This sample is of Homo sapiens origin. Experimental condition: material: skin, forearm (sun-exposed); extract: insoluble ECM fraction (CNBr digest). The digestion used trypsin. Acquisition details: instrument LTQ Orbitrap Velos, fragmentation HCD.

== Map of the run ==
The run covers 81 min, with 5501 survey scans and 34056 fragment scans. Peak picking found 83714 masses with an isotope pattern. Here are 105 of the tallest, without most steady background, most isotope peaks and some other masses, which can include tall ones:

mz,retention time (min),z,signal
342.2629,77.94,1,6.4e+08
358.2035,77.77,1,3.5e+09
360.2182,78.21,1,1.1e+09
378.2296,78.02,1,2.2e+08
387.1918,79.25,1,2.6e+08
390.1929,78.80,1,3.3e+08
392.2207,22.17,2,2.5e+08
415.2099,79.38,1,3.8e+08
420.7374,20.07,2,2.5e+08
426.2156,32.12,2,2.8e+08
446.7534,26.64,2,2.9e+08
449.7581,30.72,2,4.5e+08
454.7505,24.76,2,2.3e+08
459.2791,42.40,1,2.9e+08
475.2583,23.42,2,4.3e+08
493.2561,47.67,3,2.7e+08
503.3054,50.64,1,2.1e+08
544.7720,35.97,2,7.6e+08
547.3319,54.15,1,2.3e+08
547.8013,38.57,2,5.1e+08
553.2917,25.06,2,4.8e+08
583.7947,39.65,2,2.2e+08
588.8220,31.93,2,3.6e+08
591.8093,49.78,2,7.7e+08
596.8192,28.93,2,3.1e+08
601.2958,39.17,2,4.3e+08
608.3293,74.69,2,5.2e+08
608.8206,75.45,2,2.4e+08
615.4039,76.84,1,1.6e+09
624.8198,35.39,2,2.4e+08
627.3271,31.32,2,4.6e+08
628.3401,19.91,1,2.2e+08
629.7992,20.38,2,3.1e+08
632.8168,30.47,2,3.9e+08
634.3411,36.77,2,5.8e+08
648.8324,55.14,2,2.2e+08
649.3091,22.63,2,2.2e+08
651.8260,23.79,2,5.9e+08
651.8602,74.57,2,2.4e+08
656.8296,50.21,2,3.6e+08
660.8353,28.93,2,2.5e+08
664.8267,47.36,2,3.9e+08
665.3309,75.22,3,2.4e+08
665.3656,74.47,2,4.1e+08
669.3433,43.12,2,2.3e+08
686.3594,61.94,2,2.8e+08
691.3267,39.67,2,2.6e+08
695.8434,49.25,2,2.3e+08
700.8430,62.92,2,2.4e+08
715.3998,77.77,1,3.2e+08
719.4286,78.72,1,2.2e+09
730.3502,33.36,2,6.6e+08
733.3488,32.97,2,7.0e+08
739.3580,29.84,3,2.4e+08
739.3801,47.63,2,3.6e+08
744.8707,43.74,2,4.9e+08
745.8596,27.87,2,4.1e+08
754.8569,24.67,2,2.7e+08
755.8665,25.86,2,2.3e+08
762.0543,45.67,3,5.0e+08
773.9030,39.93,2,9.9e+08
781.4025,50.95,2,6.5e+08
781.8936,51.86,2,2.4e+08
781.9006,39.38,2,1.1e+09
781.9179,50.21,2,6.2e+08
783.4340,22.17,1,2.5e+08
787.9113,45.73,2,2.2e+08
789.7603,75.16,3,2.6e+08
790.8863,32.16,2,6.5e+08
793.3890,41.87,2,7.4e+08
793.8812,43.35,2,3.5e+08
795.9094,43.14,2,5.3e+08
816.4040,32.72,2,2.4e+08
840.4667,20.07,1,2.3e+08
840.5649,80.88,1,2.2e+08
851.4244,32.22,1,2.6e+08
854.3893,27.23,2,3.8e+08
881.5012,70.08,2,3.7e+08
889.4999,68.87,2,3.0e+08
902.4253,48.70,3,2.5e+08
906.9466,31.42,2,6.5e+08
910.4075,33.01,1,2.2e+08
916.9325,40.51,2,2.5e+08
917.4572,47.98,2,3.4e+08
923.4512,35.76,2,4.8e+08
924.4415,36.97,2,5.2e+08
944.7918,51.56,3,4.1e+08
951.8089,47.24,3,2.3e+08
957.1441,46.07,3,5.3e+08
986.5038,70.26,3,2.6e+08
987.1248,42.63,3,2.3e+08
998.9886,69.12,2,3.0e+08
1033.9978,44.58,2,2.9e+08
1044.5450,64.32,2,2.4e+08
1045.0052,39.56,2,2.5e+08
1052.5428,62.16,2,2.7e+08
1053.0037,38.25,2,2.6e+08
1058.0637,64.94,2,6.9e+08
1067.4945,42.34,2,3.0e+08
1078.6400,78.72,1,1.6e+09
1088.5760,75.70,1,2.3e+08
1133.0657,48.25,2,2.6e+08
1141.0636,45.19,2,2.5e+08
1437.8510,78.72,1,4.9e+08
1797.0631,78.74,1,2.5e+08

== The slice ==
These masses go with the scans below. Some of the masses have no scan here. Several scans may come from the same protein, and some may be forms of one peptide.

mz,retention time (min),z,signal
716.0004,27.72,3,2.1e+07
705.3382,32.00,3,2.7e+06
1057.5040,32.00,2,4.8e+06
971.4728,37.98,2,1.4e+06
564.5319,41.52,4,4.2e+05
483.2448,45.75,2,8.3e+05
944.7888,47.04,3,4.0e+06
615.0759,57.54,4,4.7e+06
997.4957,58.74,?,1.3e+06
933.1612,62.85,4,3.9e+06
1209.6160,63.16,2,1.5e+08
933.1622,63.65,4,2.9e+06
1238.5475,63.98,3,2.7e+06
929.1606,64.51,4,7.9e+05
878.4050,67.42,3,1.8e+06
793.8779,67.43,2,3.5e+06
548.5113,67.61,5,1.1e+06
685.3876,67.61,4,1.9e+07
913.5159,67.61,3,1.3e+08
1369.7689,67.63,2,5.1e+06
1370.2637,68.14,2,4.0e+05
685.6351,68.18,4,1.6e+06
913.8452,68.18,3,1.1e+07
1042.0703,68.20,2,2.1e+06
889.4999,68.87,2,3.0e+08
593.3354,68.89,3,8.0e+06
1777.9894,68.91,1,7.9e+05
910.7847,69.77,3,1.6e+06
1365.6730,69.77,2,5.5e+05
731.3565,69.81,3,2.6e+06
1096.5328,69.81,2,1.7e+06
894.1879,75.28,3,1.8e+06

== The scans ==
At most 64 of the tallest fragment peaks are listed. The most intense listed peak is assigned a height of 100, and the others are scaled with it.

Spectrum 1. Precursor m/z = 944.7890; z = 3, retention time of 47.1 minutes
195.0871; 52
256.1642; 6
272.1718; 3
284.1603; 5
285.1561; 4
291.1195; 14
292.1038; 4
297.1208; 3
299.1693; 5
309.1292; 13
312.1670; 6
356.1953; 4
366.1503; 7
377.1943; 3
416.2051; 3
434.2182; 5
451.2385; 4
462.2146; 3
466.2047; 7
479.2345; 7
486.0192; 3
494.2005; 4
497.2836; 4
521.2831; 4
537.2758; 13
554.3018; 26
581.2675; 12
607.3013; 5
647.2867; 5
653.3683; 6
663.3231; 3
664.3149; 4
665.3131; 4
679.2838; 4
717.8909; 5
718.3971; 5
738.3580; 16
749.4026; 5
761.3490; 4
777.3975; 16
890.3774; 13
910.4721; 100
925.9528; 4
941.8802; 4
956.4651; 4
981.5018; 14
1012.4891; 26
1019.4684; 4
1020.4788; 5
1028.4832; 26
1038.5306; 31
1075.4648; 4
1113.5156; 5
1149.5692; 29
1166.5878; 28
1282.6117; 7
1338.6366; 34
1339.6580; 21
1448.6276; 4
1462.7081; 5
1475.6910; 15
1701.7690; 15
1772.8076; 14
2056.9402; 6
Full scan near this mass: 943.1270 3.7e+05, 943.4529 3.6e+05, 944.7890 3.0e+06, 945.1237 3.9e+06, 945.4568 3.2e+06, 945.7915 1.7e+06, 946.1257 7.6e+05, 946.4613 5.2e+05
Putative IDs:
#1 GHNGLQGLP[Oxidation]GIAGH[Oxidation]H[Oxidation]GDQGAP[Oxidation]GSVGPAGPR | 0.40
Source protein: Collagen alpha-2(I) chain (COL1A2, P08123), if the peptide is right
Interpreted peaks: 195.0871 [b2]; 272.1718 [y2]; 284.1603 [internal-GLP[Oxidation]]; 285.1561 [internal-NGL]; 291.1195 [b3-H2O]; 292.1038 [b3-NH3]; 299.1693 [internal-GLQ]; 309.1292 [b3]; 312.1670 [y3-NH3]; 366.1503 [b4]; 451.2385 [a5]; 462.2146 [b5-NH3]; 479.2345 [b5]; 497.2836 [y5]; 537.2758 [y6-NH3]; 554.3018 [y6]; 607.3013 [b6]; 647.2867 [b7-NH3]; 653.3683 [y7]; 664.3149 [b7]; 749.4026 [a8]; 777.3975 [b8]; 910.4721 [y10]; 981.5018 [y11]; 1019.4684 [y22-H2O²⁺]; 1028.4832 [y22²⁺]; 1038.5306 [y12]; 1149.5692 [y13-NH3]; 1166.5878 [y13]; 1338.6366 [y15]; 1701.7690 [y18]; 1772.8076 [y19]

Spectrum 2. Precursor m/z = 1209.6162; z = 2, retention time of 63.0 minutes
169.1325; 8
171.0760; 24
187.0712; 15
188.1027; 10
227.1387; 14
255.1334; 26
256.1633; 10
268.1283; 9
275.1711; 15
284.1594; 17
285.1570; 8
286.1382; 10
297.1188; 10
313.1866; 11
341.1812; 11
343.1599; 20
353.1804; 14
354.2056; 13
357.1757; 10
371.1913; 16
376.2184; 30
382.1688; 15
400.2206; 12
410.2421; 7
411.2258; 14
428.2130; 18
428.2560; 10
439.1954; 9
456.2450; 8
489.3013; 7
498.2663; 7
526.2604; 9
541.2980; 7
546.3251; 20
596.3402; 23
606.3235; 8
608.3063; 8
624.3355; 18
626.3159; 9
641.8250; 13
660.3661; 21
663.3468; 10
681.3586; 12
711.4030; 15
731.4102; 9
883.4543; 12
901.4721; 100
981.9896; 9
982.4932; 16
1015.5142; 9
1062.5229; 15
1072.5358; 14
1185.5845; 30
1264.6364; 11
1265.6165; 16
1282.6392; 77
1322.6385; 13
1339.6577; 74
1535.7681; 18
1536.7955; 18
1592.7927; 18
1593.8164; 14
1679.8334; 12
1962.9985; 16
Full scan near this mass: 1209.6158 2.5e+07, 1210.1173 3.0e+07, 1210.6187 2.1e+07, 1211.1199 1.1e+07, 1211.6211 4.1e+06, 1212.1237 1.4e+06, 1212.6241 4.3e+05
Putative IDs:
#1 GEVGLP[Oxidation]GLSGPVGPP[Oxidation]GNP[Oxidation]GANGLTGAK | 0.75
Source protein: Collagen alpha-2(I) chain (COL1A2, P08123), if the peptide is right
Interpreted peaks: 171.0760 [internal-P[Oxidation]G]; 187.0712 [b2]; 227.1387 [internal-LP[Oxidation]]; 268.1283 [b3-H2O]; 275.1711 [y3]; 284.1594 [internal-GLP[Oxidation]]; 285.1570 [internal-NGL]; 286.1382 [b3]; 341.1812 [internal-GLP[Oxidation]G]; 343.1599 [b4]; 371.1913 [internal-P[Oxidation]GLS]; 376.2184 [y4]; 382.1688 [internal-PP[Oxidation]GN]; 428.2130 [internal-P[Oxidation]GLSG]; 456.2450 [b5]; 489.3013 [y5]; 526.2604 [internal-P[Oxidation]GANGL]; 546.3251 [y6]; 608.3063 [b7-H2O]; 626.3159 [b7]; 641.8250 [y14²⁺]; 660.3661 [y7]; 731.4102 [y8]; 883.4543 [b10]; 901.4721 [y10]; 981.9896 [y22²⁺]; 982.4932 [y22²⁺ M+1]; 1015.5142 [y11]; 1072.5358 [y12]; 1185.5845 [y13]; 1264.6364 [y14-H2O]; 1265.6165 [y14-NH3]; 1282.6392 [y14]; 1322.6385 [y15-NH3]; 1339.6577 [y15]; 1535.7681 [y17]; 1592.7927 [y18]; 1679.8334 [y19]; 1962.9985 [y22]

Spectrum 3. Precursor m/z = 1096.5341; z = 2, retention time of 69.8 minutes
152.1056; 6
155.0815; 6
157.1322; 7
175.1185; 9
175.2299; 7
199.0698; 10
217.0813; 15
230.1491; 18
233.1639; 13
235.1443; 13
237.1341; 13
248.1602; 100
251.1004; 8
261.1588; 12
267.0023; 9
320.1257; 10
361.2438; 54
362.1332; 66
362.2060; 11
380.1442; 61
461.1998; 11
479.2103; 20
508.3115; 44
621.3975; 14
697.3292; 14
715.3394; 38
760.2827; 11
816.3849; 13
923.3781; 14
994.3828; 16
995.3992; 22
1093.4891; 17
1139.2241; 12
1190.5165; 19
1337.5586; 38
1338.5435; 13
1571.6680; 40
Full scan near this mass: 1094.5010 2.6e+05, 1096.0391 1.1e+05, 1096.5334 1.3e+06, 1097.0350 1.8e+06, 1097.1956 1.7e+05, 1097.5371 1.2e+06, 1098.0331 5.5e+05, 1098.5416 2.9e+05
Putative IDs:
#1 ESYVVHTNYDEYAIFLTK | 0.99
Source protein: Protein AMBP (AMBP, P02760)
Interpreted peaks: 199.0698 [b2-H2O]; 217.0813 [b2]; 230.1491 [y2-H2O]; 233.1639 [internal-IF-CO]; 237.1341 [internal-VH]; 248.1602 [y2]; 251.1004 [internal-SY]; 261.1588 [internal-IF]; 361.2438 [y3]; 362.1332 [b3-H2O]; 362.2060 [internal-YVV]; 380.1442 [b3]; 461.1998 [b4-H2O]; 479.2103 [b4]; 508.3115 [y4]; 621.3975 [y5]; 697.3292 [b6-H2O]; 715.3394 [b6]; 816.3849 [b7]; 1093.4891 [b9]; 1190.5165 [b10-H2O]; 1337.5586 [b11]; 1571.6680 [b13]

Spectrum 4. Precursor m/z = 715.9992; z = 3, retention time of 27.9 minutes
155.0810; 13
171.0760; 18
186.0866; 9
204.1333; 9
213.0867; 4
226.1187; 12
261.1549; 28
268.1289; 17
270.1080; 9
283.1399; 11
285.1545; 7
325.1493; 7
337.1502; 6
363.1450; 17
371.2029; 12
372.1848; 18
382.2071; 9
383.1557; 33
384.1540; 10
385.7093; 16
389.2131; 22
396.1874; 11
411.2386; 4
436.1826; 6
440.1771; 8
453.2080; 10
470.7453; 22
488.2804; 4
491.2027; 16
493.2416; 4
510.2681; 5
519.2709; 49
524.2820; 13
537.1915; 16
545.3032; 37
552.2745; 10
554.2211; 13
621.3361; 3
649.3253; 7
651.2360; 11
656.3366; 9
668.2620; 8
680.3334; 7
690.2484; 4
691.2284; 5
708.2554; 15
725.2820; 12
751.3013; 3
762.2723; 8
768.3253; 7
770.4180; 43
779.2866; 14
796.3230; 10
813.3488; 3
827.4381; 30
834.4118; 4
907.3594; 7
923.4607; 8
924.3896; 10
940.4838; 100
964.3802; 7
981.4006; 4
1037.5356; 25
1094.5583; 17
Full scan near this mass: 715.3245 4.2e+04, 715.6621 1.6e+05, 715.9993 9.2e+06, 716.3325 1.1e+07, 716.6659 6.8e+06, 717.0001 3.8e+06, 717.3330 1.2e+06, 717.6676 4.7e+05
Putative IDs:
#1 GAPGP[Oxidation]DGNNGAQGPP[Oxidation]GPQGVQGGK | 0.65
#2 GAP[Oxidation]GPDGNNGAQGPP[Oxidation]GPQGVQGGK | 0.20
Positional isomers that this scan does not fully resolve.
Source protein: Collagen alpha-2(I) chain (COL1A2, P08123)
Interpreted peaks under the best match: 155.0810 [internal-PG]; 171.0760 [internal-GP[Oxidation]]; 186.0866 [internal-QG]; 204.1333 [y2]; 226.1187 [b3]; 261.1549 [y3]; 268.1289 [internal-PGP[Oxidation]]; 283.1399 [b4]; 285.1545 [internal-QGV]; 325.1493 [internal-GPP[Oxidation]G]; 371.2029 [y4-H2O]; 372.1848 [y4-NH3]; 382.2071 [internal-PQGV]; 383.1557 [internal-PGP[Oxidation]D]; 385.7093 [y8²⁺]; 389.2131 [y4]; 396.1874 [b5]; 440.1771 [internal-PGP[Oxidation]DG]; 453.2080 [internal-P[Oxidation]GPQG]; 470.7453 [y10²⁺]; 488.2804 [y5]; 493.2416 [internal-PP[Oxidation]GPQ]; 510.2681 [internal-PQGVQ]; 519.2709 [y11²⁺]; 545.3032 [y6]; 552.2745 [internal-P[Oxidation]GPQGV]; 554.2211 [internal-PGP[Oxidation]DGN]; 656.3366 [y7-NH3]; 768.3253 [a9]; 770.4180 [y8]; 779.2866 [b9-NH3]; 796.3230 [b9]; 827.4381 [y9]; 907.3594 [b11-NH3]; 923.4607 [y10-NH3]; 924.3896 [b11]; 940.4838 [y10]; 1037.5356 [y11]; 1094.5583 [y12]

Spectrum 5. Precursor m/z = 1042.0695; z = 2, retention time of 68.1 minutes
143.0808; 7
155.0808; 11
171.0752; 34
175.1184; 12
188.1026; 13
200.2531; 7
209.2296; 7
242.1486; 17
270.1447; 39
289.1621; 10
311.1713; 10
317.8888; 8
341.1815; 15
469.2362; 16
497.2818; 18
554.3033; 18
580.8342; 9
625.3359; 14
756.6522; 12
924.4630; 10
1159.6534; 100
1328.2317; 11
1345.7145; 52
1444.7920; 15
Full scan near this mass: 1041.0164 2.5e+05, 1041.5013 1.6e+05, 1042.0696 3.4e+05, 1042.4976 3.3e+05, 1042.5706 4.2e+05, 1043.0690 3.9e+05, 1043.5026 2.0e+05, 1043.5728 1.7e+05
Putative IDs:
#1 GLP[Oxidation]GVAGAVGEPGPLGIAGPPGAR | 0.35
Source protein: Collagen alpha-2(I) chain (COL1A2, P08123), if the peptide is right
Interpreted peaks: 143.0808 [internal-P[Oxidation]G-CO]; 155.0808 [internal-PG]; 171.0752 [internal-P[Oxidation]G]; 175.1184 [y1]; 242.1486 [internal-GIA]; 270.1447 [internal-P[Oxidation]GV]; 341.1815 [b4]; 469.2362 [internal-P[Oxidation]GVAGA]; 497.2818 [y5]; 554.3033 [y6]; 625.3359 [y7]; 1159.6534 [y13]; 1345.7145 [b16]; 1444.7920 [y16]

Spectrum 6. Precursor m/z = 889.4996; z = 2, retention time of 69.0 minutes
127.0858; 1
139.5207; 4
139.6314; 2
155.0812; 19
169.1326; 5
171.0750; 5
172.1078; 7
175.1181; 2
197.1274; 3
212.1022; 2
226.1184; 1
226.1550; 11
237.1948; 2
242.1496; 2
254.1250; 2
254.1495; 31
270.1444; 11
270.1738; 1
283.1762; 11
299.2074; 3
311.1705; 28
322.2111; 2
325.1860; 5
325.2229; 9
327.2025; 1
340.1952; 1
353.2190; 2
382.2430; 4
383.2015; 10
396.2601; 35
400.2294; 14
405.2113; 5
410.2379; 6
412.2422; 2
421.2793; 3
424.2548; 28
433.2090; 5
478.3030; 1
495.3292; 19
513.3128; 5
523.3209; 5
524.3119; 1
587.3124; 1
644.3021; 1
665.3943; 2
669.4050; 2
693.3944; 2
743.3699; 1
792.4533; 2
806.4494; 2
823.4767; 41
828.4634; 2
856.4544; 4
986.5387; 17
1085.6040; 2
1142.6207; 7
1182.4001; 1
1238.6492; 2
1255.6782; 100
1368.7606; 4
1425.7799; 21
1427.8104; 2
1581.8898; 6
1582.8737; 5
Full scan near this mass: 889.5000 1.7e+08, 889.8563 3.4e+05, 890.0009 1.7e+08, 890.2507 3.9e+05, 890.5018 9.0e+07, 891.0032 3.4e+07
Putative IDs:
#1 VPGVGLP[Oxidation]GVYPGGVLPGAR | 0.90
Source protein: Elastin (ELN, P15502)
Interpreted peaks: 127.0858 [internal-PG-CO]; 155.0812 [internal-PG]; 169.1326 [a2]; 171.0750 [internal-P[Oxidation]G]; 175.1181 [y1]; 197.1274 [b2]; 212.1022 [internal-PGG]; 226.1184 [internal-PGA]; 226.1550 [a3]; 254.1495 [b3]; 270.1444 [internal-P[Oxidation]GV]; 311.1705 [internal-PGVG]; 325.2229 [a4]; 327.2025 [internal-GVGL]; 353.2190 [b4]; 382.2430 [a5]; 383.2015 [y4-NH3]; 400.2294 [y4]; 410.2379 [b5]; 412.2422 [y9²⁺]; 424.2548 [internal-PGVGL]; 433.2090 [internal-P[Oxidation]GVY]; 495.3292 [a6]; 513.3128 [y5]; 523.3209 [b6]; 665.3943 [a8]; 669.4050 [y7]; 693.3944 [b8]; 792.4533 [b9]; 806.4494 [y9-NH3]; 823.4767 [y9]; 986.5387 [y10]; 1085.6040 [y11]; 1142.6207 [y12]; 1238.6492 [y13-NH3]; 1255.6782 [y13]; 1368.7606 [y14]; 1425.7799 [y15]; 1581.8898 [y17]

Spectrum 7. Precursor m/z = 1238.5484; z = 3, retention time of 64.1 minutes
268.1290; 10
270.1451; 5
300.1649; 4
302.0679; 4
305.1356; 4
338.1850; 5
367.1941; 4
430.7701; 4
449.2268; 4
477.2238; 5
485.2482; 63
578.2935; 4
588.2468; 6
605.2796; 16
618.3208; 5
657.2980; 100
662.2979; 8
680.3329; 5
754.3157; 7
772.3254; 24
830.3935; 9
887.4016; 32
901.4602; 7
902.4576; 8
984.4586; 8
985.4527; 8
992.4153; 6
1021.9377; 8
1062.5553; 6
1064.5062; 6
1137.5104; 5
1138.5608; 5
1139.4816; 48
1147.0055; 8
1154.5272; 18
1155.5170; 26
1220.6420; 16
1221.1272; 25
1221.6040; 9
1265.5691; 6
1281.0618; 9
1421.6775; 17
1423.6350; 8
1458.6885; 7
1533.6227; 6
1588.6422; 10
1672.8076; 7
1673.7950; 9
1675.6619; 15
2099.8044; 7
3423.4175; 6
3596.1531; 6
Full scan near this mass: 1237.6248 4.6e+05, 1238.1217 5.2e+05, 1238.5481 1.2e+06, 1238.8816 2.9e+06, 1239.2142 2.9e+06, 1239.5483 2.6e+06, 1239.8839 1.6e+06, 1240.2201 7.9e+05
Putative IDs:
#1 GPQGHQGPAGPP[Oxidation]GPP[Oxidation]GPPGP[Oxidation]PGVSGGGYDFGYDGDFYR | 0.15
#2 GPQGHQGPAGPP[Oxidation]GP[Oxidation]PGPPGPP[Oxidation]GVSGGGYDFGYDGDFYR | 0.15
#3 GPQGHQGPAGPP[Oxidation]GP[Oxidation]PGPP[Oxidation]GPPGVSGGGYDFGYDGDFYR | 0.05
Positional isomers that this scan does not fully resolve.
Source protein: Collagen alpha-2(I) chain (COL1A2, P08123), if the peptide is right
Interpreted peaks under the best match: 268.1290 [internal-GPP[Oxidation]]; 338.1850 [y2]; 449.2268 [a5]; 477.2238 [b5]; 485.2482 [y3]; 588.2468 [b6-NH3]; 605.2796 [b6]; 657.2980 [y5]; 662.2979 [b7]; 754.3157 [y6-H2O]; 772.3254 [y6]; 830.3935 [b9]; 887.4016 [b10]; 984.4586 [b11]; 992.4153 [y8]; 1137.5104 [b13-NH3]; 1139.4816 [y9]; 1147.0055 [y22²⁺]; 1154.5272 [b13]; 1421.6775 [b16]; 1588.6422 [y14]; 1672.8076 [b19]; 1675.6619 [y15]

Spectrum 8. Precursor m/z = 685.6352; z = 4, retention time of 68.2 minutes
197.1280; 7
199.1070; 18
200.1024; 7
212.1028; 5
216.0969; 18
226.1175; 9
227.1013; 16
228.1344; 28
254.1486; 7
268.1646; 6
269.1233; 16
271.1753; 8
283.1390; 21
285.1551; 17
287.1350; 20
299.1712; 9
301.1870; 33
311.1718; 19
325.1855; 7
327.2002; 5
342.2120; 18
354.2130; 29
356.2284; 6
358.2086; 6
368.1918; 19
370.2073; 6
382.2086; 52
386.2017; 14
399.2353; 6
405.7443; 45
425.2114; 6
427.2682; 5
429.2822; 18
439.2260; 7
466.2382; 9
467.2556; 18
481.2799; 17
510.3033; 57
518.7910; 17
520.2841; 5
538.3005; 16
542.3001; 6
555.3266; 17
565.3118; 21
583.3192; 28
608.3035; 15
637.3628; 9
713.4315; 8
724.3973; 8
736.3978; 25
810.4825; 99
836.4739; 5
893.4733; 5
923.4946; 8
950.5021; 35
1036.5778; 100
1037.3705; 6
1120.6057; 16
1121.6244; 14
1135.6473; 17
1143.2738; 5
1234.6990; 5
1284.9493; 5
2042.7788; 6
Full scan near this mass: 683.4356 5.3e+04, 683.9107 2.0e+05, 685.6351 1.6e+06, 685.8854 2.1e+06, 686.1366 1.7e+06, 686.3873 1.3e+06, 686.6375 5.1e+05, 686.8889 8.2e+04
Putative IDs:
#1 AGAGLGGVPGVGGLGVSAGAVVPQ[Deamidated]PGAGVKPGK | 0.90
Source protein: Elastin (ELN, P15502)
Interpreted peaks: 197.1280 [internal-VP]; 199.1070 [internal-PQ[Deamidated]-CO]; 200.1024 [b3]; 216.0969 [internal-SAG]; 226.1175 [internal-PGA]; 227.1013 [internal-PQ[Deamidated]]; 228.1344 [internal-GLG]; 254.1486 [internal-GVP]; 283.1390 [internal-PGAG]; 285.1551 [internal-GLGG]; 287.1350 [internal-SAGA]; 299.1712 [internal-GAGL]; 301.1870 [y3]; 311.1718 [internal-GGVP]; 327.2002 [internal-LGGV]; 342.2120 [a5]; 356.2284 [internal-AGVK]; 368.1918 [internal-PGVGG]; 370.2073 [b5]; 382.2086 [internal-PGAGV]; 405.7443 [y9²⁺]; 429.2822 [y4]; 466.2382 [b7-H2O]; 481.2799 [internal-PGVGGL]; 510.3033 [internal-PGAGVK]; 518.7910 [y11²⁺]; 555.3266 [a8]; 565.3118 [b8-H2O]; 583.3192 [b8]; 713.4315 [y8]; 810.4825 [y9]; 893.4733 [b12]; 950.5021 [b13]; 1036.5778 [y11]; 1120.6057 [b15]; 1135.6473 [y12]; 1234.6990 [y13]

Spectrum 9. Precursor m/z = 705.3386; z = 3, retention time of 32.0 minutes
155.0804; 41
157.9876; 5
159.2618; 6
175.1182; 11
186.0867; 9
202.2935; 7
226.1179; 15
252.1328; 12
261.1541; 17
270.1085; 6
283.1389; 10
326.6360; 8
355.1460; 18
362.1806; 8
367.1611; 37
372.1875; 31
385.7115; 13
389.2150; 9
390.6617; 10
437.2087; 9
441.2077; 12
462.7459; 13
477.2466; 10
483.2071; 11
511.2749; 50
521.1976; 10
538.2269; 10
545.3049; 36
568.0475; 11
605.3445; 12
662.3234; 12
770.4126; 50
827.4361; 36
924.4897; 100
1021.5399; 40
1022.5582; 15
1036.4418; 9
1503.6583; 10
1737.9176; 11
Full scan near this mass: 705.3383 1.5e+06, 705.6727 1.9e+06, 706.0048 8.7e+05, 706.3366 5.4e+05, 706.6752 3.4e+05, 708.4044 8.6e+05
Putative IDs:
#1 GAPGPDGNNGAQGPPGPQGVQGGK | 0.90
Source protein: Collagen alpha-2(I) chain (COL1A2, P08123)
Interpreted peaks: 155.0804 [internal-PG]; 186.0867 [internal-QG]; 226.1179 [b3]; 252.1328 [internal-PGP]; 261.1541 [y3]; 270.1085 [internal-GPD]; 283.1389 [b4]; 362.1806 [b5-H2O]; 367.1611 [internal-PGPD]; 372.1875 [y4-NH3]; 385.7115 [y8²⁺]; 389.2150 [y4]; 462.7459 [y10²⁺]; 477.2466 [internal-PPGPQ]; 511.2749 [y11²⁺]; 538.2269 [internal-PGPDGN]; 545.3049 [y6]; 770.4126 [y8]; 827.4361 [y9]; 924.4897 [y10]; 1021.5399 [y11]; 1036.4418 [b12]

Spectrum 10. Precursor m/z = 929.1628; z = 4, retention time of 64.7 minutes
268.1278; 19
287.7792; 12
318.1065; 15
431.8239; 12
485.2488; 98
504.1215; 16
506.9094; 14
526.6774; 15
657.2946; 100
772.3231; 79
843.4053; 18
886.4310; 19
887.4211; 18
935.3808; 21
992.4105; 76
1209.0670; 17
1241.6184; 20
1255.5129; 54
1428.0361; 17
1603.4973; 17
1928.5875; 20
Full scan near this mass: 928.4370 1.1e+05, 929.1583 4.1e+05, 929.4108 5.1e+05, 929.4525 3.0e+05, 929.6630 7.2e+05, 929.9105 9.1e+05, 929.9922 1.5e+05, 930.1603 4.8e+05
Putative IDs: unknown

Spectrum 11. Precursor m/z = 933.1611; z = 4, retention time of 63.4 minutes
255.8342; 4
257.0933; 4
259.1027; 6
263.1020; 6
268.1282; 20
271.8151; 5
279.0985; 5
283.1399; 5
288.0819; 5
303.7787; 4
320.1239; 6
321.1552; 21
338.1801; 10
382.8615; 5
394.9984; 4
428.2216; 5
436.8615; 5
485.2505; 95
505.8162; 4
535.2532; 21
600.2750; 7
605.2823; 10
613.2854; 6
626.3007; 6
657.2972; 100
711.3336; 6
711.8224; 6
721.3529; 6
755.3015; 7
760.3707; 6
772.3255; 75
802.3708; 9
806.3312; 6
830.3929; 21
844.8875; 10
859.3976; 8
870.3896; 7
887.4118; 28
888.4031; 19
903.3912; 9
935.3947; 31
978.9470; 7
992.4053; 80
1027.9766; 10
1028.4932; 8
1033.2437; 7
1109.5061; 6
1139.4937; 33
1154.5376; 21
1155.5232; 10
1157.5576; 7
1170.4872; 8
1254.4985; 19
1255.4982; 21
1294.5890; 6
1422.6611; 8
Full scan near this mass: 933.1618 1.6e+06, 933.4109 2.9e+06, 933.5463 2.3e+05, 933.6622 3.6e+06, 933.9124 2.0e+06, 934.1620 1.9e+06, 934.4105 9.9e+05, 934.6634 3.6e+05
Putative IDs:
#1 GPQGHQGPAGPP[Oxidation]GPP[Oxidation]GP[Oxidation]PGP[Oxidation]PGVSGGGYDFGYDGDFYR | 0.10
#2 GPQGHQGPAGP[Oxidation]PGPP[Oxidation]GPP[Oxidation]GP[Oxidation]PGVSGGGYDFGYDGDFYR | 0.10
#3 GPQGHQGPAGP[Oxidation]PGPP[Oxidation]GP[Oxidation]PGPP[Oxidation]GVSGGGYDFGYDGDFYR | 0.10
Positional isomers that this scan does not fully resolve.
Source protein: Collagen alpha-2(I) chain (COL1A2, P08123), if the peptide is right
Interpreted peaks under the best match: 259.1027 [internal-SGGG]; 263.1020 [internal-DF]; 268.1282 [internal-GPP[Oxidation]]; 279.0985 [internal-YD]; 283.1399 [b3]; 288.0819 [internal-DGD]; 320.1239 [internal-DFG]; 321.1552 [y2-NH3]; 338.1801 [y2]; 485.2505 [y3]; 535.2532 [internal-PP[Oxidation]GPP[Oxidation]G]; 600.2750 [y4]; 605.2823 [b6]; 626.3007 [b14²⁺]; 657.2972 [y5]; 711.3336 [b16²⁺]; 755.3015 [y6-NH3]; 772.3255 [y6]; 830.3929 [b9]; 844.8875 [b19²⁺]; 870.3896 [b10-NH3]; 887.4118 [b10]; 935.3947 [y7]; 992.4053 [y8]; 1027.9766 [b23²⁺]; 1139.4937 [y9]; 1154.5376 [b13]; 1254.4985 [y10]; 1255.4982 [y10 M+1]

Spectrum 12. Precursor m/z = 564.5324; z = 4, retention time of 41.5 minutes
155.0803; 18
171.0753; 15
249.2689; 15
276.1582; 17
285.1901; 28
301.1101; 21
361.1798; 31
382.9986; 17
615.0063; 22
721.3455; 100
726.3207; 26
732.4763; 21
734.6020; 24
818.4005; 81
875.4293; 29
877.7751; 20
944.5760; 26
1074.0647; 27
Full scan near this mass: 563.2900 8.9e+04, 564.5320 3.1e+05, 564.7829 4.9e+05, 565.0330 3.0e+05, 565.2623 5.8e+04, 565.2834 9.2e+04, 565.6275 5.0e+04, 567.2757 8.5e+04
Putative IDs:
#1 GDQGPVGRTGEVGAVGPP[Oxidation]GFAGEK | 0.35
Source protein: Collagen alpha-2(I) chain (COL1A2, P08123), if the peptide is right
Interpreted peaks: 155.0803 [internal-GP]; 171.0753 [internal-P[Oxidation]G]; 276.1582 [y2]; 301.1101 [b3]; 361.1798 [y7²⁺]; 721.3455 [y7]; 818.4005 [y8]; 875.4293 [y9]

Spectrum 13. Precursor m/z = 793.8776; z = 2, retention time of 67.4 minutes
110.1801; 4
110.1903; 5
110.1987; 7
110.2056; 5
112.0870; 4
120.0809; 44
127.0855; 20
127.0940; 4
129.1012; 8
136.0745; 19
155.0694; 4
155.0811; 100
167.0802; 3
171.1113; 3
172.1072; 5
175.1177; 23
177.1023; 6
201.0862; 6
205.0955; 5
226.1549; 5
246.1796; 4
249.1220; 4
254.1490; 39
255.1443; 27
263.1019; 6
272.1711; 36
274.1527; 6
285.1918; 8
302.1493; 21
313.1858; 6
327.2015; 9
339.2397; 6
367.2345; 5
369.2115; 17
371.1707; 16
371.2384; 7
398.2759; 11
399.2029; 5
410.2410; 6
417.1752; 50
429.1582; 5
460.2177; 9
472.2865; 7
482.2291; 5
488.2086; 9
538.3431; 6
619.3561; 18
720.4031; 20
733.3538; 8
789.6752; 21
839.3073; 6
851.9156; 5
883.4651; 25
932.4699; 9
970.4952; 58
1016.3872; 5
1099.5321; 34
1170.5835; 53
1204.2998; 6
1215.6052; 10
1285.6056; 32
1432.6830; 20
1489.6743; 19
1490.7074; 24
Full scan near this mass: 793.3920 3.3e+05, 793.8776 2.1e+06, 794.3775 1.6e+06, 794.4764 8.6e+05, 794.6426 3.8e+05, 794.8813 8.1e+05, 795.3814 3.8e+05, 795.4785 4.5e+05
Putative IDs:
#1 PGFDAESYTFTVPR | 0.99
Source protein: Cadherin-1 (CDH1, P12830)
Interpreted peaks: 112.0870 [R-NH3 immonium]; 120.0809 [F immonium]; 127.0855 [a2]; 136.0745 [Y immonium]; 155.0811 [b2]; 175.1177 [y1]; 177.1023 [internal-GF-CO]; 201.0862 [internal-AE]; 205.0955 [internal-GF]; 249.1220 [internal-TF]; 255.1443 [y2-NH3]; 263.1019 [internal-FD]; 272.1711 [y2]; 274.1527 [a3]; 302.1493 [b3]; 371.2384 [y3]; 417.1752 [b4]; 460.2177 [a5]; 472.2865 [y4]; 488.2086 [b5]; 619.3561 [y5]; 720.4031 [y6]; 883.4651 [y7]; 970.4952 [y8]; 1099.5321 [y9]; 1170.5835 [y10]; 1285.6056 [y11]; 1432.6830 [y12]

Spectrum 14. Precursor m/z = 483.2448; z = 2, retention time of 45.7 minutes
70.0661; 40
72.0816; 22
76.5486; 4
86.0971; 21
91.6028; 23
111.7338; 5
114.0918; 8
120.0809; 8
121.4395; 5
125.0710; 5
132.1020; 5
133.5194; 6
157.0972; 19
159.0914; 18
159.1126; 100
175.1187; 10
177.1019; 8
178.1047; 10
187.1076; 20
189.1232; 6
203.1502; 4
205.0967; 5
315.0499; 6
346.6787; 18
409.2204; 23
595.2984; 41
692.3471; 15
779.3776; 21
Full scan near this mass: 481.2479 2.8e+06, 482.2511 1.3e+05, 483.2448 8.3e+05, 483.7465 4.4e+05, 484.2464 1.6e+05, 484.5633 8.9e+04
Putative IDs:
#1 SVSPWAYR | 0.98
Source protein: Interleukin-17D (IL17D, Q8TAD2)
Interpreted peaks: 70.0661 [P immonium]; 72.0816 [V immonium]; 159.0914 [W immonium]; 159.1126 [a2]; 175.1187 [y1]; 187.1076 [b2]; 346.6787 [y5²⁺]; 409.2204 [y3]; 595.2984 [y4]; 692.3471 [y5]; 779.3776 [y6]

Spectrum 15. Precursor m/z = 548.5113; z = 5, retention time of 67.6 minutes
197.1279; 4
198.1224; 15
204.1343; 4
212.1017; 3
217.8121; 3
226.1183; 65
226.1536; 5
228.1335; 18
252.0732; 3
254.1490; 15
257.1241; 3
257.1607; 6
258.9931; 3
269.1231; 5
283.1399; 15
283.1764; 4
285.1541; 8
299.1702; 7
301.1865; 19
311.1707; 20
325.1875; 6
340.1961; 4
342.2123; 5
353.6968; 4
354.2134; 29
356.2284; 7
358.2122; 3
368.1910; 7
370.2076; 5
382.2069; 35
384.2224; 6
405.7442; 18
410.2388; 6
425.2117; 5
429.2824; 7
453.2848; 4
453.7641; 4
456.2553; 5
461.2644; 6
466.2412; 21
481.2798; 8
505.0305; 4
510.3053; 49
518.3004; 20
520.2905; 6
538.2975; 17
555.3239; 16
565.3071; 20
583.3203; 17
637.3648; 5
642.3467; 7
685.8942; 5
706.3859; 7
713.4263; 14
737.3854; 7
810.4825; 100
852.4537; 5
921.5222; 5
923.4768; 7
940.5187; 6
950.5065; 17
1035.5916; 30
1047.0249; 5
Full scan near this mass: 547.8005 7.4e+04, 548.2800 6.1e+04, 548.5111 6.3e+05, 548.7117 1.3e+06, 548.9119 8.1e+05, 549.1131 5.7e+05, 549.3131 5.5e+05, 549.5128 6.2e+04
Compared with scan 8, the neutral mass is about 0.99 Da lighter. Shared peaks include scan 8's b5, b8, b13, y3, y4, y8, y9 and y9²⁺. Shifted by that mass, divided by the ion's charge: that scan's y11 to 1035.5916, y11²⁺ to 518.3004.
Putative IDs:
#1 AGAGLGGVPGVGGLGVSAGAVVPQPGAGVKPGK | 0.90
Source protein: Elastin (ELN, P15502)
Interpreted peaks: 204.1343 [y2]; 226.1183 [internal-PGA]; 228.1335 [internal-GLG]; 254.1490 [internal-GVP]; 257.1241 [b4]; 283.1399 [internal-QPG]; 283.1764 [y3-H2O]; 285.1541 [internal-GLGG]; 299.1702 [internal-GAGL]; 301.1865 [y3]; 311.1707 [internal-GGVP]; 325.1875 [internal-VPQ]; 342.2123 [a5]; 356.2284 [internal-AGVK]; 368.1910 [internal-PGVGG]; 370.2076 [b5]; 382.2069 [internal-PGAGV]; 405.7442 [y9²⁺]; 429.2824 [y4]; 461.2644 [y10-NH3²⁺]; 466.2412 [b7-H2O]; 481.2798 [internal-PGVGGL]; 510.3053 [internal-PGAGVK]; 518.3004 [y11²⁺]; 555.3239 [a8]; 565.3071 [b8-H2O]; 583.3203 [b8]; 713.4263 [y8]; 737.3854 [b10]; 810.4825 [y9]; 921.5222 [y10-NH3]; 950.5065 [b13]; 1035.5916 [y11]

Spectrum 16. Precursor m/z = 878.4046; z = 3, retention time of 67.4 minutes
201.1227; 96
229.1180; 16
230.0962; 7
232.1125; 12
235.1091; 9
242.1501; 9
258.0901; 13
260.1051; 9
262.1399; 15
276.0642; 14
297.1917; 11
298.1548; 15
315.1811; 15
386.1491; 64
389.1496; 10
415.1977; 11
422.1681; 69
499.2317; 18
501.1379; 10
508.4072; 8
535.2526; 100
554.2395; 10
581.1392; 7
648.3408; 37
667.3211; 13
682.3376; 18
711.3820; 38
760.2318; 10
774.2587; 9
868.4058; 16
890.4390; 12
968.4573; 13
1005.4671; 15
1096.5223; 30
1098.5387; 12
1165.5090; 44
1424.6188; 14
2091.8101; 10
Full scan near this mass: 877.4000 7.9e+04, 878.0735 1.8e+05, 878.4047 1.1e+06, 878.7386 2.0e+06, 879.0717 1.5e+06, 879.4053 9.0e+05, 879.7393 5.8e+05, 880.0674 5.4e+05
Putative IDs:
#1 DIWKPAPC[Carbamidomethyl]QIC[Carbamidomethyl]VC[Carbamidomethyl]DNGAILC[Carbamidomethyl]DK | 0.99
Source protein: Collagen alpha-2(V) chain (COL5A2, P05997)
Interpreted peaks: 201.1227 [a2]; 229.1180 [b2]; 230.0962 [internal-PC[Carbamidomethyl]-CO]; 232.1125 [internal-C[Carbamidomethyl]V-CO]; 242.1501 [internal-QI]; 258.0901 [internal-PC[Carbamidomethyl]]; 260.1051 [internal-C[Carbamidomethyl]V]; 262.1399 [y2]; 276.0642 [internal-C[Carbamidomethyl]D]; 297.1917 [internal-KPA]; 315.1811 [internal-WK]; 386.1491 [internal-PC[Carbamidomethyl]Q]; 389.1496 [internal-LC[Carbamidomethyl]D]; 415.1977 [b3]; 422.1681 [y3]; 499.2317 [internal-PC[Carbamidomethyl]QI]; 535.2526 [y4]; 554.2395 [internal-PAPC[Carbamidomethyl]Q]; 648.3408 [y5]; 667.3211 [internal-PAPC[Carbamidomethyl]QI]; 711.3820 [b6]; 890.4390 [y8]; 968.4573 [b8]; 1005.4671 [y9]; 1096.5223 [b9]

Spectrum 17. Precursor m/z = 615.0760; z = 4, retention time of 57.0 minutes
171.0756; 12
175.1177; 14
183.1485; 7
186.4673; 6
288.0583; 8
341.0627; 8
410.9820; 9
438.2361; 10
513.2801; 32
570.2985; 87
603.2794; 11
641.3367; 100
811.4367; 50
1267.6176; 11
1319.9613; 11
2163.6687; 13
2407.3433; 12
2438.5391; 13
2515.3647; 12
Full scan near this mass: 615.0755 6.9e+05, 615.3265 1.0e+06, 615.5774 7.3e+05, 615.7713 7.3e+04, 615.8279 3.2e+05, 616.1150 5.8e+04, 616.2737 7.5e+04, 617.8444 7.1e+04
Putative IDs:
#1 GERGLP[Oxidation]GVAGAVGEP[Oxidation]GPLGIAGPP[Oxidation]GAR | 0.30
Source protein: Collagen alpha-2(I) chain (COL1A2, P08123), if the peptide is right
Interpreted peaks: 171.0756 [internal-P[Oxidation]G]; 175.1177 [y1]; 438.2361 [internal-P[Oxidation]GPLG]; 513.2801 [b5]; 570.2985 [y6]; 641.3367 [y7]; 811.4367 [y9]

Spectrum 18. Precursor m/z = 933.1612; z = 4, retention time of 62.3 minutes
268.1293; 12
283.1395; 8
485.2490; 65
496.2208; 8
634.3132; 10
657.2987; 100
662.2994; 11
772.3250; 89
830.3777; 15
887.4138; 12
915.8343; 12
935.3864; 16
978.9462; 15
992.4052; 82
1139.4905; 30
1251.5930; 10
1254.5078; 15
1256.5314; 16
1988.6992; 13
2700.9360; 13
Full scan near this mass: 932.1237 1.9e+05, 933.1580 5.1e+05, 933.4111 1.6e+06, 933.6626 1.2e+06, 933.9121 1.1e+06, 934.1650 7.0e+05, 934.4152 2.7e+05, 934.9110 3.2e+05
Putative IDs:
#1 GPQGHQGPAGPP[Oxidation]GPP[Oxidation]GP[Oxidation]P[Oxidation]GPPGVSGGGYDFGYDGDFYR | 0.10
#2 GPQGHQGPAGP[Oxidation]PGPP[Oxidation]GPP[Oxidation]GPP[Oxidation]GVSGGGYDFGYDGDFYR | 0.10
Positional isomers that this scan does not fully resolve.
Source protein: Collagen alpha-2(I) chain (COL1A2, P08123), if the peptide is right
Interpreted peaks under the best match: 268.1293 [internal-GPP[Oxidation]]; 283.1395 [b3]; 485.2490 [y3]; 657.2987 [y5]; 662.2994 [b7]; 772.3250 [y6]; 830.3777 [b9]; 887.4138 [b10]; 935.3864 [y7]; 992.4052 [y8]; 1139.4905 [y9]; 1251.5930 [b14]; 1254.5078 [y10]

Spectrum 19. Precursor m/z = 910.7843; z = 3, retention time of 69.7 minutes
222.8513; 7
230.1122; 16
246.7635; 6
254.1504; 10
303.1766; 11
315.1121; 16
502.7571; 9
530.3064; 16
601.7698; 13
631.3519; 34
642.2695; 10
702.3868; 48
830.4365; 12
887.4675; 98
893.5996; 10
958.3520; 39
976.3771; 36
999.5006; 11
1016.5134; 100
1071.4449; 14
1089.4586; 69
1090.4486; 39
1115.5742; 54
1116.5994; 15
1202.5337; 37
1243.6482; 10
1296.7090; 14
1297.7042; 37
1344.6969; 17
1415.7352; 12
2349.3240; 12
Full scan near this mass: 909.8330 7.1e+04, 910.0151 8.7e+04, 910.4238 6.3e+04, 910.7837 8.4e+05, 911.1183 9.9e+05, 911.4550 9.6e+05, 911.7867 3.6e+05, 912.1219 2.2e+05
Putative IDs:
#1 C[Carbamidomethyl]PGVSGEDSSLLLATQVEGQATNLQR | 0.99
Source protein: Junction plakoglobin (JUP, P14923)
Interpreted peaks: 230.1122 [internal-TQ]; 254.1504 [internal-PGV]; 303.1766 [y2]; 315.1121 [b3]; 530.3064 [y4]; 631.3519 [y5]; 702.3868 [y6]; 830.4365 [y7]; 887.4675 [y8]; 958.3520 [b10-H2O]; 976.3771 [b10]; 999.5006 [y9-NH3]; 1016.5134 [y9]; 1071.4449 [b11-H2O]; 1089.4586 [b11]; 1115.5742 [y10]; 1202.5337 [b12]; 1243.6482 [y11]; 1344.6969 [y12]; 1415.7352 [y13]

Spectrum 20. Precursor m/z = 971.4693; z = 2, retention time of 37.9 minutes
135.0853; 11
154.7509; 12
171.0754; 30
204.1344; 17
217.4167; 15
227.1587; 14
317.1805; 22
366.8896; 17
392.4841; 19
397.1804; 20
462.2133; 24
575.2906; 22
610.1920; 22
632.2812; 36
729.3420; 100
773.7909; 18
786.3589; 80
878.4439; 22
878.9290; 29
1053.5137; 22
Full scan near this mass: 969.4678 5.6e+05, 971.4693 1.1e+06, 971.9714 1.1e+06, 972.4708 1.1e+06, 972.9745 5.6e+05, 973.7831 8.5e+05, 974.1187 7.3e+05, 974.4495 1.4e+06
Putative IDs:
#1 GEP[Oxidation]GPHGIQGPIGPP[Oxidation]GEEGK | 0.35
Source protein: Collagen alpha-2(V) chain (COL5A2, P05997), if the peptide is right
Interpreted peaks: 171.0754 [internal-P[Oxidation]G]; 204.1344 [y2]; 462.2133 [y4]; 575.2906 [internal-P[Oxidation]GPHGI]; 632.2812 [y6]; 729.3420 [y7]; 786.3589 [y8]; 878.4439 [y18²⁺]; 1053.5137 [y11]

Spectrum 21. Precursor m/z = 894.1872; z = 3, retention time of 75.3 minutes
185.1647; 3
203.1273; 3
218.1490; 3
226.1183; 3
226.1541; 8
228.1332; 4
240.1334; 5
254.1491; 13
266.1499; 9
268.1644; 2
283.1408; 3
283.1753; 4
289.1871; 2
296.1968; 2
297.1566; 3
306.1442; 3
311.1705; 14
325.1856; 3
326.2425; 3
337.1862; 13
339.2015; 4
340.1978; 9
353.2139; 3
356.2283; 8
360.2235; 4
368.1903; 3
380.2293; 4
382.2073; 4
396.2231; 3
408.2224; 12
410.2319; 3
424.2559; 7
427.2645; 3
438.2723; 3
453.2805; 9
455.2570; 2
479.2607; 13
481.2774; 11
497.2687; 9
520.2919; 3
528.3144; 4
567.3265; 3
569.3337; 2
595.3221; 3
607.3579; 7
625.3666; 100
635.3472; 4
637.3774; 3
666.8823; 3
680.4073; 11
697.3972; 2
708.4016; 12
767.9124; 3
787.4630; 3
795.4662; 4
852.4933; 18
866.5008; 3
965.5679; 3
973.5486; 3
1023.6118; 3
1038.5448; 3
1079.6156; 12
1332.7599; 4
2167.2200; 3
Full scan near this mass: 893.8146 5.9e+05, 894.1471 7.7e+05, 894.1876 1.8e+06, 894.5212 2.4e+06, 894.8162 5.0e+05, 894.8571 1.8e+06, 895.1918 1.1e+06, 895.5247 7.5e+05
Putative IDs:
#1 LVGAAGLGGLGVGGLGVPGVGGLGGIPPAAAAK | 0.90
Source protein: Elastin (ELN, P15502)
Interpreted peaks: 185.1647 [a2]; 218.1490 [y2]; 228.1332 [internal-VGA]; 240.1334 [internal-PAA]; 254.1491 [internal-GVP]; 266.1499 [internal-PPA]; 268.1644 [internal-GIP]; 289.1871 [y3]; 311.1705 [internal-GVPG]; 325.1856 [internal-GGIP]; 337.1862 [internal-PPAA]; 360.2235 [y4]; 368.1903 [internal-PGVGG]; 382.2073 [internal-PAAAA]; 408.2224 [internal-PPAAA]; 479.2607 [internal-PPAAAA]; 481.2774 [internal-PGVGGL]; 528.3144 [y6]; 625.3666 [y7]; 666.8823 [y16²⁺]; 795.4662 [y9]; 852.4933 [y10]; 866.5008 [b11]; 965.5679 [b12]; 1079.6156 [b14]; 1332.7599 [y16]

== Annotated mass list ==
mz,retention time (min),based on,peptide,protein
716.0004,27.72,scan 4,GAPGP[Oxidation]DGNNGAQGPP[Oxidation]GPQGVQGGK (site uncertain),COL1A2
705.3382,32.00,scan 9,GAPGPDGNNGAQGPPGPQGVQGGK,COL1A2
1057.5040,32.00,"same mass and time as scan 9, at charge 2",GAPGPDGNNGAQGPPGPQGVQGGK,COL1A2
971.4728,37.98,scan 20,GEP[Oxidation]GPHGIQGPIGPP[Oxidation]GEEGK (only a guess),"COL5A2, if the peptide is right"
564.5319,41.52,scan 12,GDQGPVGRTGEVGAVGPP[Oxidation]GFAGEK (only a guess),"COL1A2, if the peptide is right"
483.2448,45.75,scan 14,SVSPWAYR,IL17D
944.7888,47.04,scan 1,GHNGLQGLP[Oxidation]GIAGH[Oxidation]H[Oxidation]GDQGAP[Oxidation]GSVGPAGPR (only a guess),"COL1A2, if the peptide is right"
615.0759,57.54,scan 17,GERGLP[Oxidation]GVAGAVGEP[Oxidation]GPLGIAGPP[Oxidation]GAR (only a guess),"COL1A2, if the peptide is right"
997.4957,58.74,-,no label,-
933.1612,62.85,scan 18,GPQGHQGPAGPP[Oxidation]GPP[Oxidation]GP[Oxidation]P[Oxidation]GPPGVSGGGYDFGYDGDFYR (only a guess),"COL1A2, if the peptide is right"
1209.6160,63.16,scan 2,GEVGLP[Oxidation]GLSGPVGPP[Oxidation]GNP[Oxidation]GANGLTGAK (uncertain),"COL1A2, if the peptide is right"
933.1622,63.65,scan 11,GPQGHQGPAGPP[Oxidation]GPP[Oxidation]GP[Oxidation]PGP[Oxidation]PGVSGGGYDFGYDGDFYR (only a guess),"COL1A2, if the peptide is right"
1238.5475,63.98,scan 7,GPQGHQGPAGPP[Oxidation]GPP[Oxidation]GPPGP[Oxidation]PGVSGGGYDFGYDGDFYR (only a guess),"COL1A2, if the peptide is right"
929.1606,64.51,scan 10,no label,-
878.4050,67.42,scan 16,DIWKPAPC[Carbamidomethyl]QIC[Carbamidomethyl]VC[Carbamidomethyl]DNGAILC[Carbamidomethyl]DK,COL5A2
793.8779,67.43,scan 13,PGFDAESYTFTVPR,CDH1
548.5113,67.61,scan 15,AGAGLGGVPGVGGLGVSAGAVVPQPGAGVKPGK,ELN
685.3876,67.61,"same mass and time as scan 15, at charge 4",AGAGLGGVPGVGGLGVSAGAVVPQPGAGVKPGK,ELN
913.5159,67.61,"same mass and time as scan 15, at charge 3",AGAGLGGVPGVGGLGVSAGAVVPQPGAGVKPGK,ELN
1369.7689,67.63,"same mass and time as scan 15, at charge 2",AGAGLGGVPGVGGLGVSAGAVVPQPGAGVKPGK,ELN
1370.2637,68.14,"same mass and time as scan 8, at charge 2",AGAGLGGVPGVGGLGVSAGAVVPQ[Deamidated]PGAGVKPGK,ELN
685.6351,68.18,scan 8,AGAGLGGVPGVGGLGVSAGAVVPQ[Deamidated]PGAGVKPGK,ELN
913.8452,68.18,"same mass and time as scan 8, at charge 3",AGAGLGGVPGVGGLGVSAGAVVPQ[Deamidated]PGAGVKPGK,ELN
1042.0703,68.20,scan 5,GLP[Oxidation]GVAGAVGEPGPLGIAGPPGAR (only a guess),"COL1A2, if the peptide is right"
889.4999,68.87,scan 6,VPGVGLP[Oxidation]GVYPGGVLPGAR,ELN
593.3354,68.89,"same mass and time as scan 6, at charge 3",VPGVGLP[Oxidation]GVYPGGVLPGAR,ELN
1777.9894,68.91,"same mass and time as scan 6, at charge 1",VPGVGLP[Oxidation]GVYPGGVLPGAR,ELN
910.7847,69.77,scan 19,C[Carbamidomethyl]PGVSGEDSSLLLATQVEGQATNLQR,JUP
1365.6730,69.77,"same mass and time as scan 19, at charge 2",C[Carbamidomethyl]PGVSGEDSSLLLATQVEGQATNLQR,JUP
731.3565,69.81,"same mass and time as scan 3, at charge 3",ESYVVHTNYDEYAIFLTK,AMBP
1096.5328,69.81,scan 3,ESYVVHTNYDEYAIFLTK,AMBP
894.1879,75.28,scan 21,LVGAAGLGGLGVGGLGVPGVGGLGGIPPAAAAK,ELN

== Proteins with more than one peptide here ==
- Scans 6, 8, 15 and 21: 3 peptides of Elastin (ELN, P15502). These scans cover residues 108-159 and 703-735 of its 786 residues.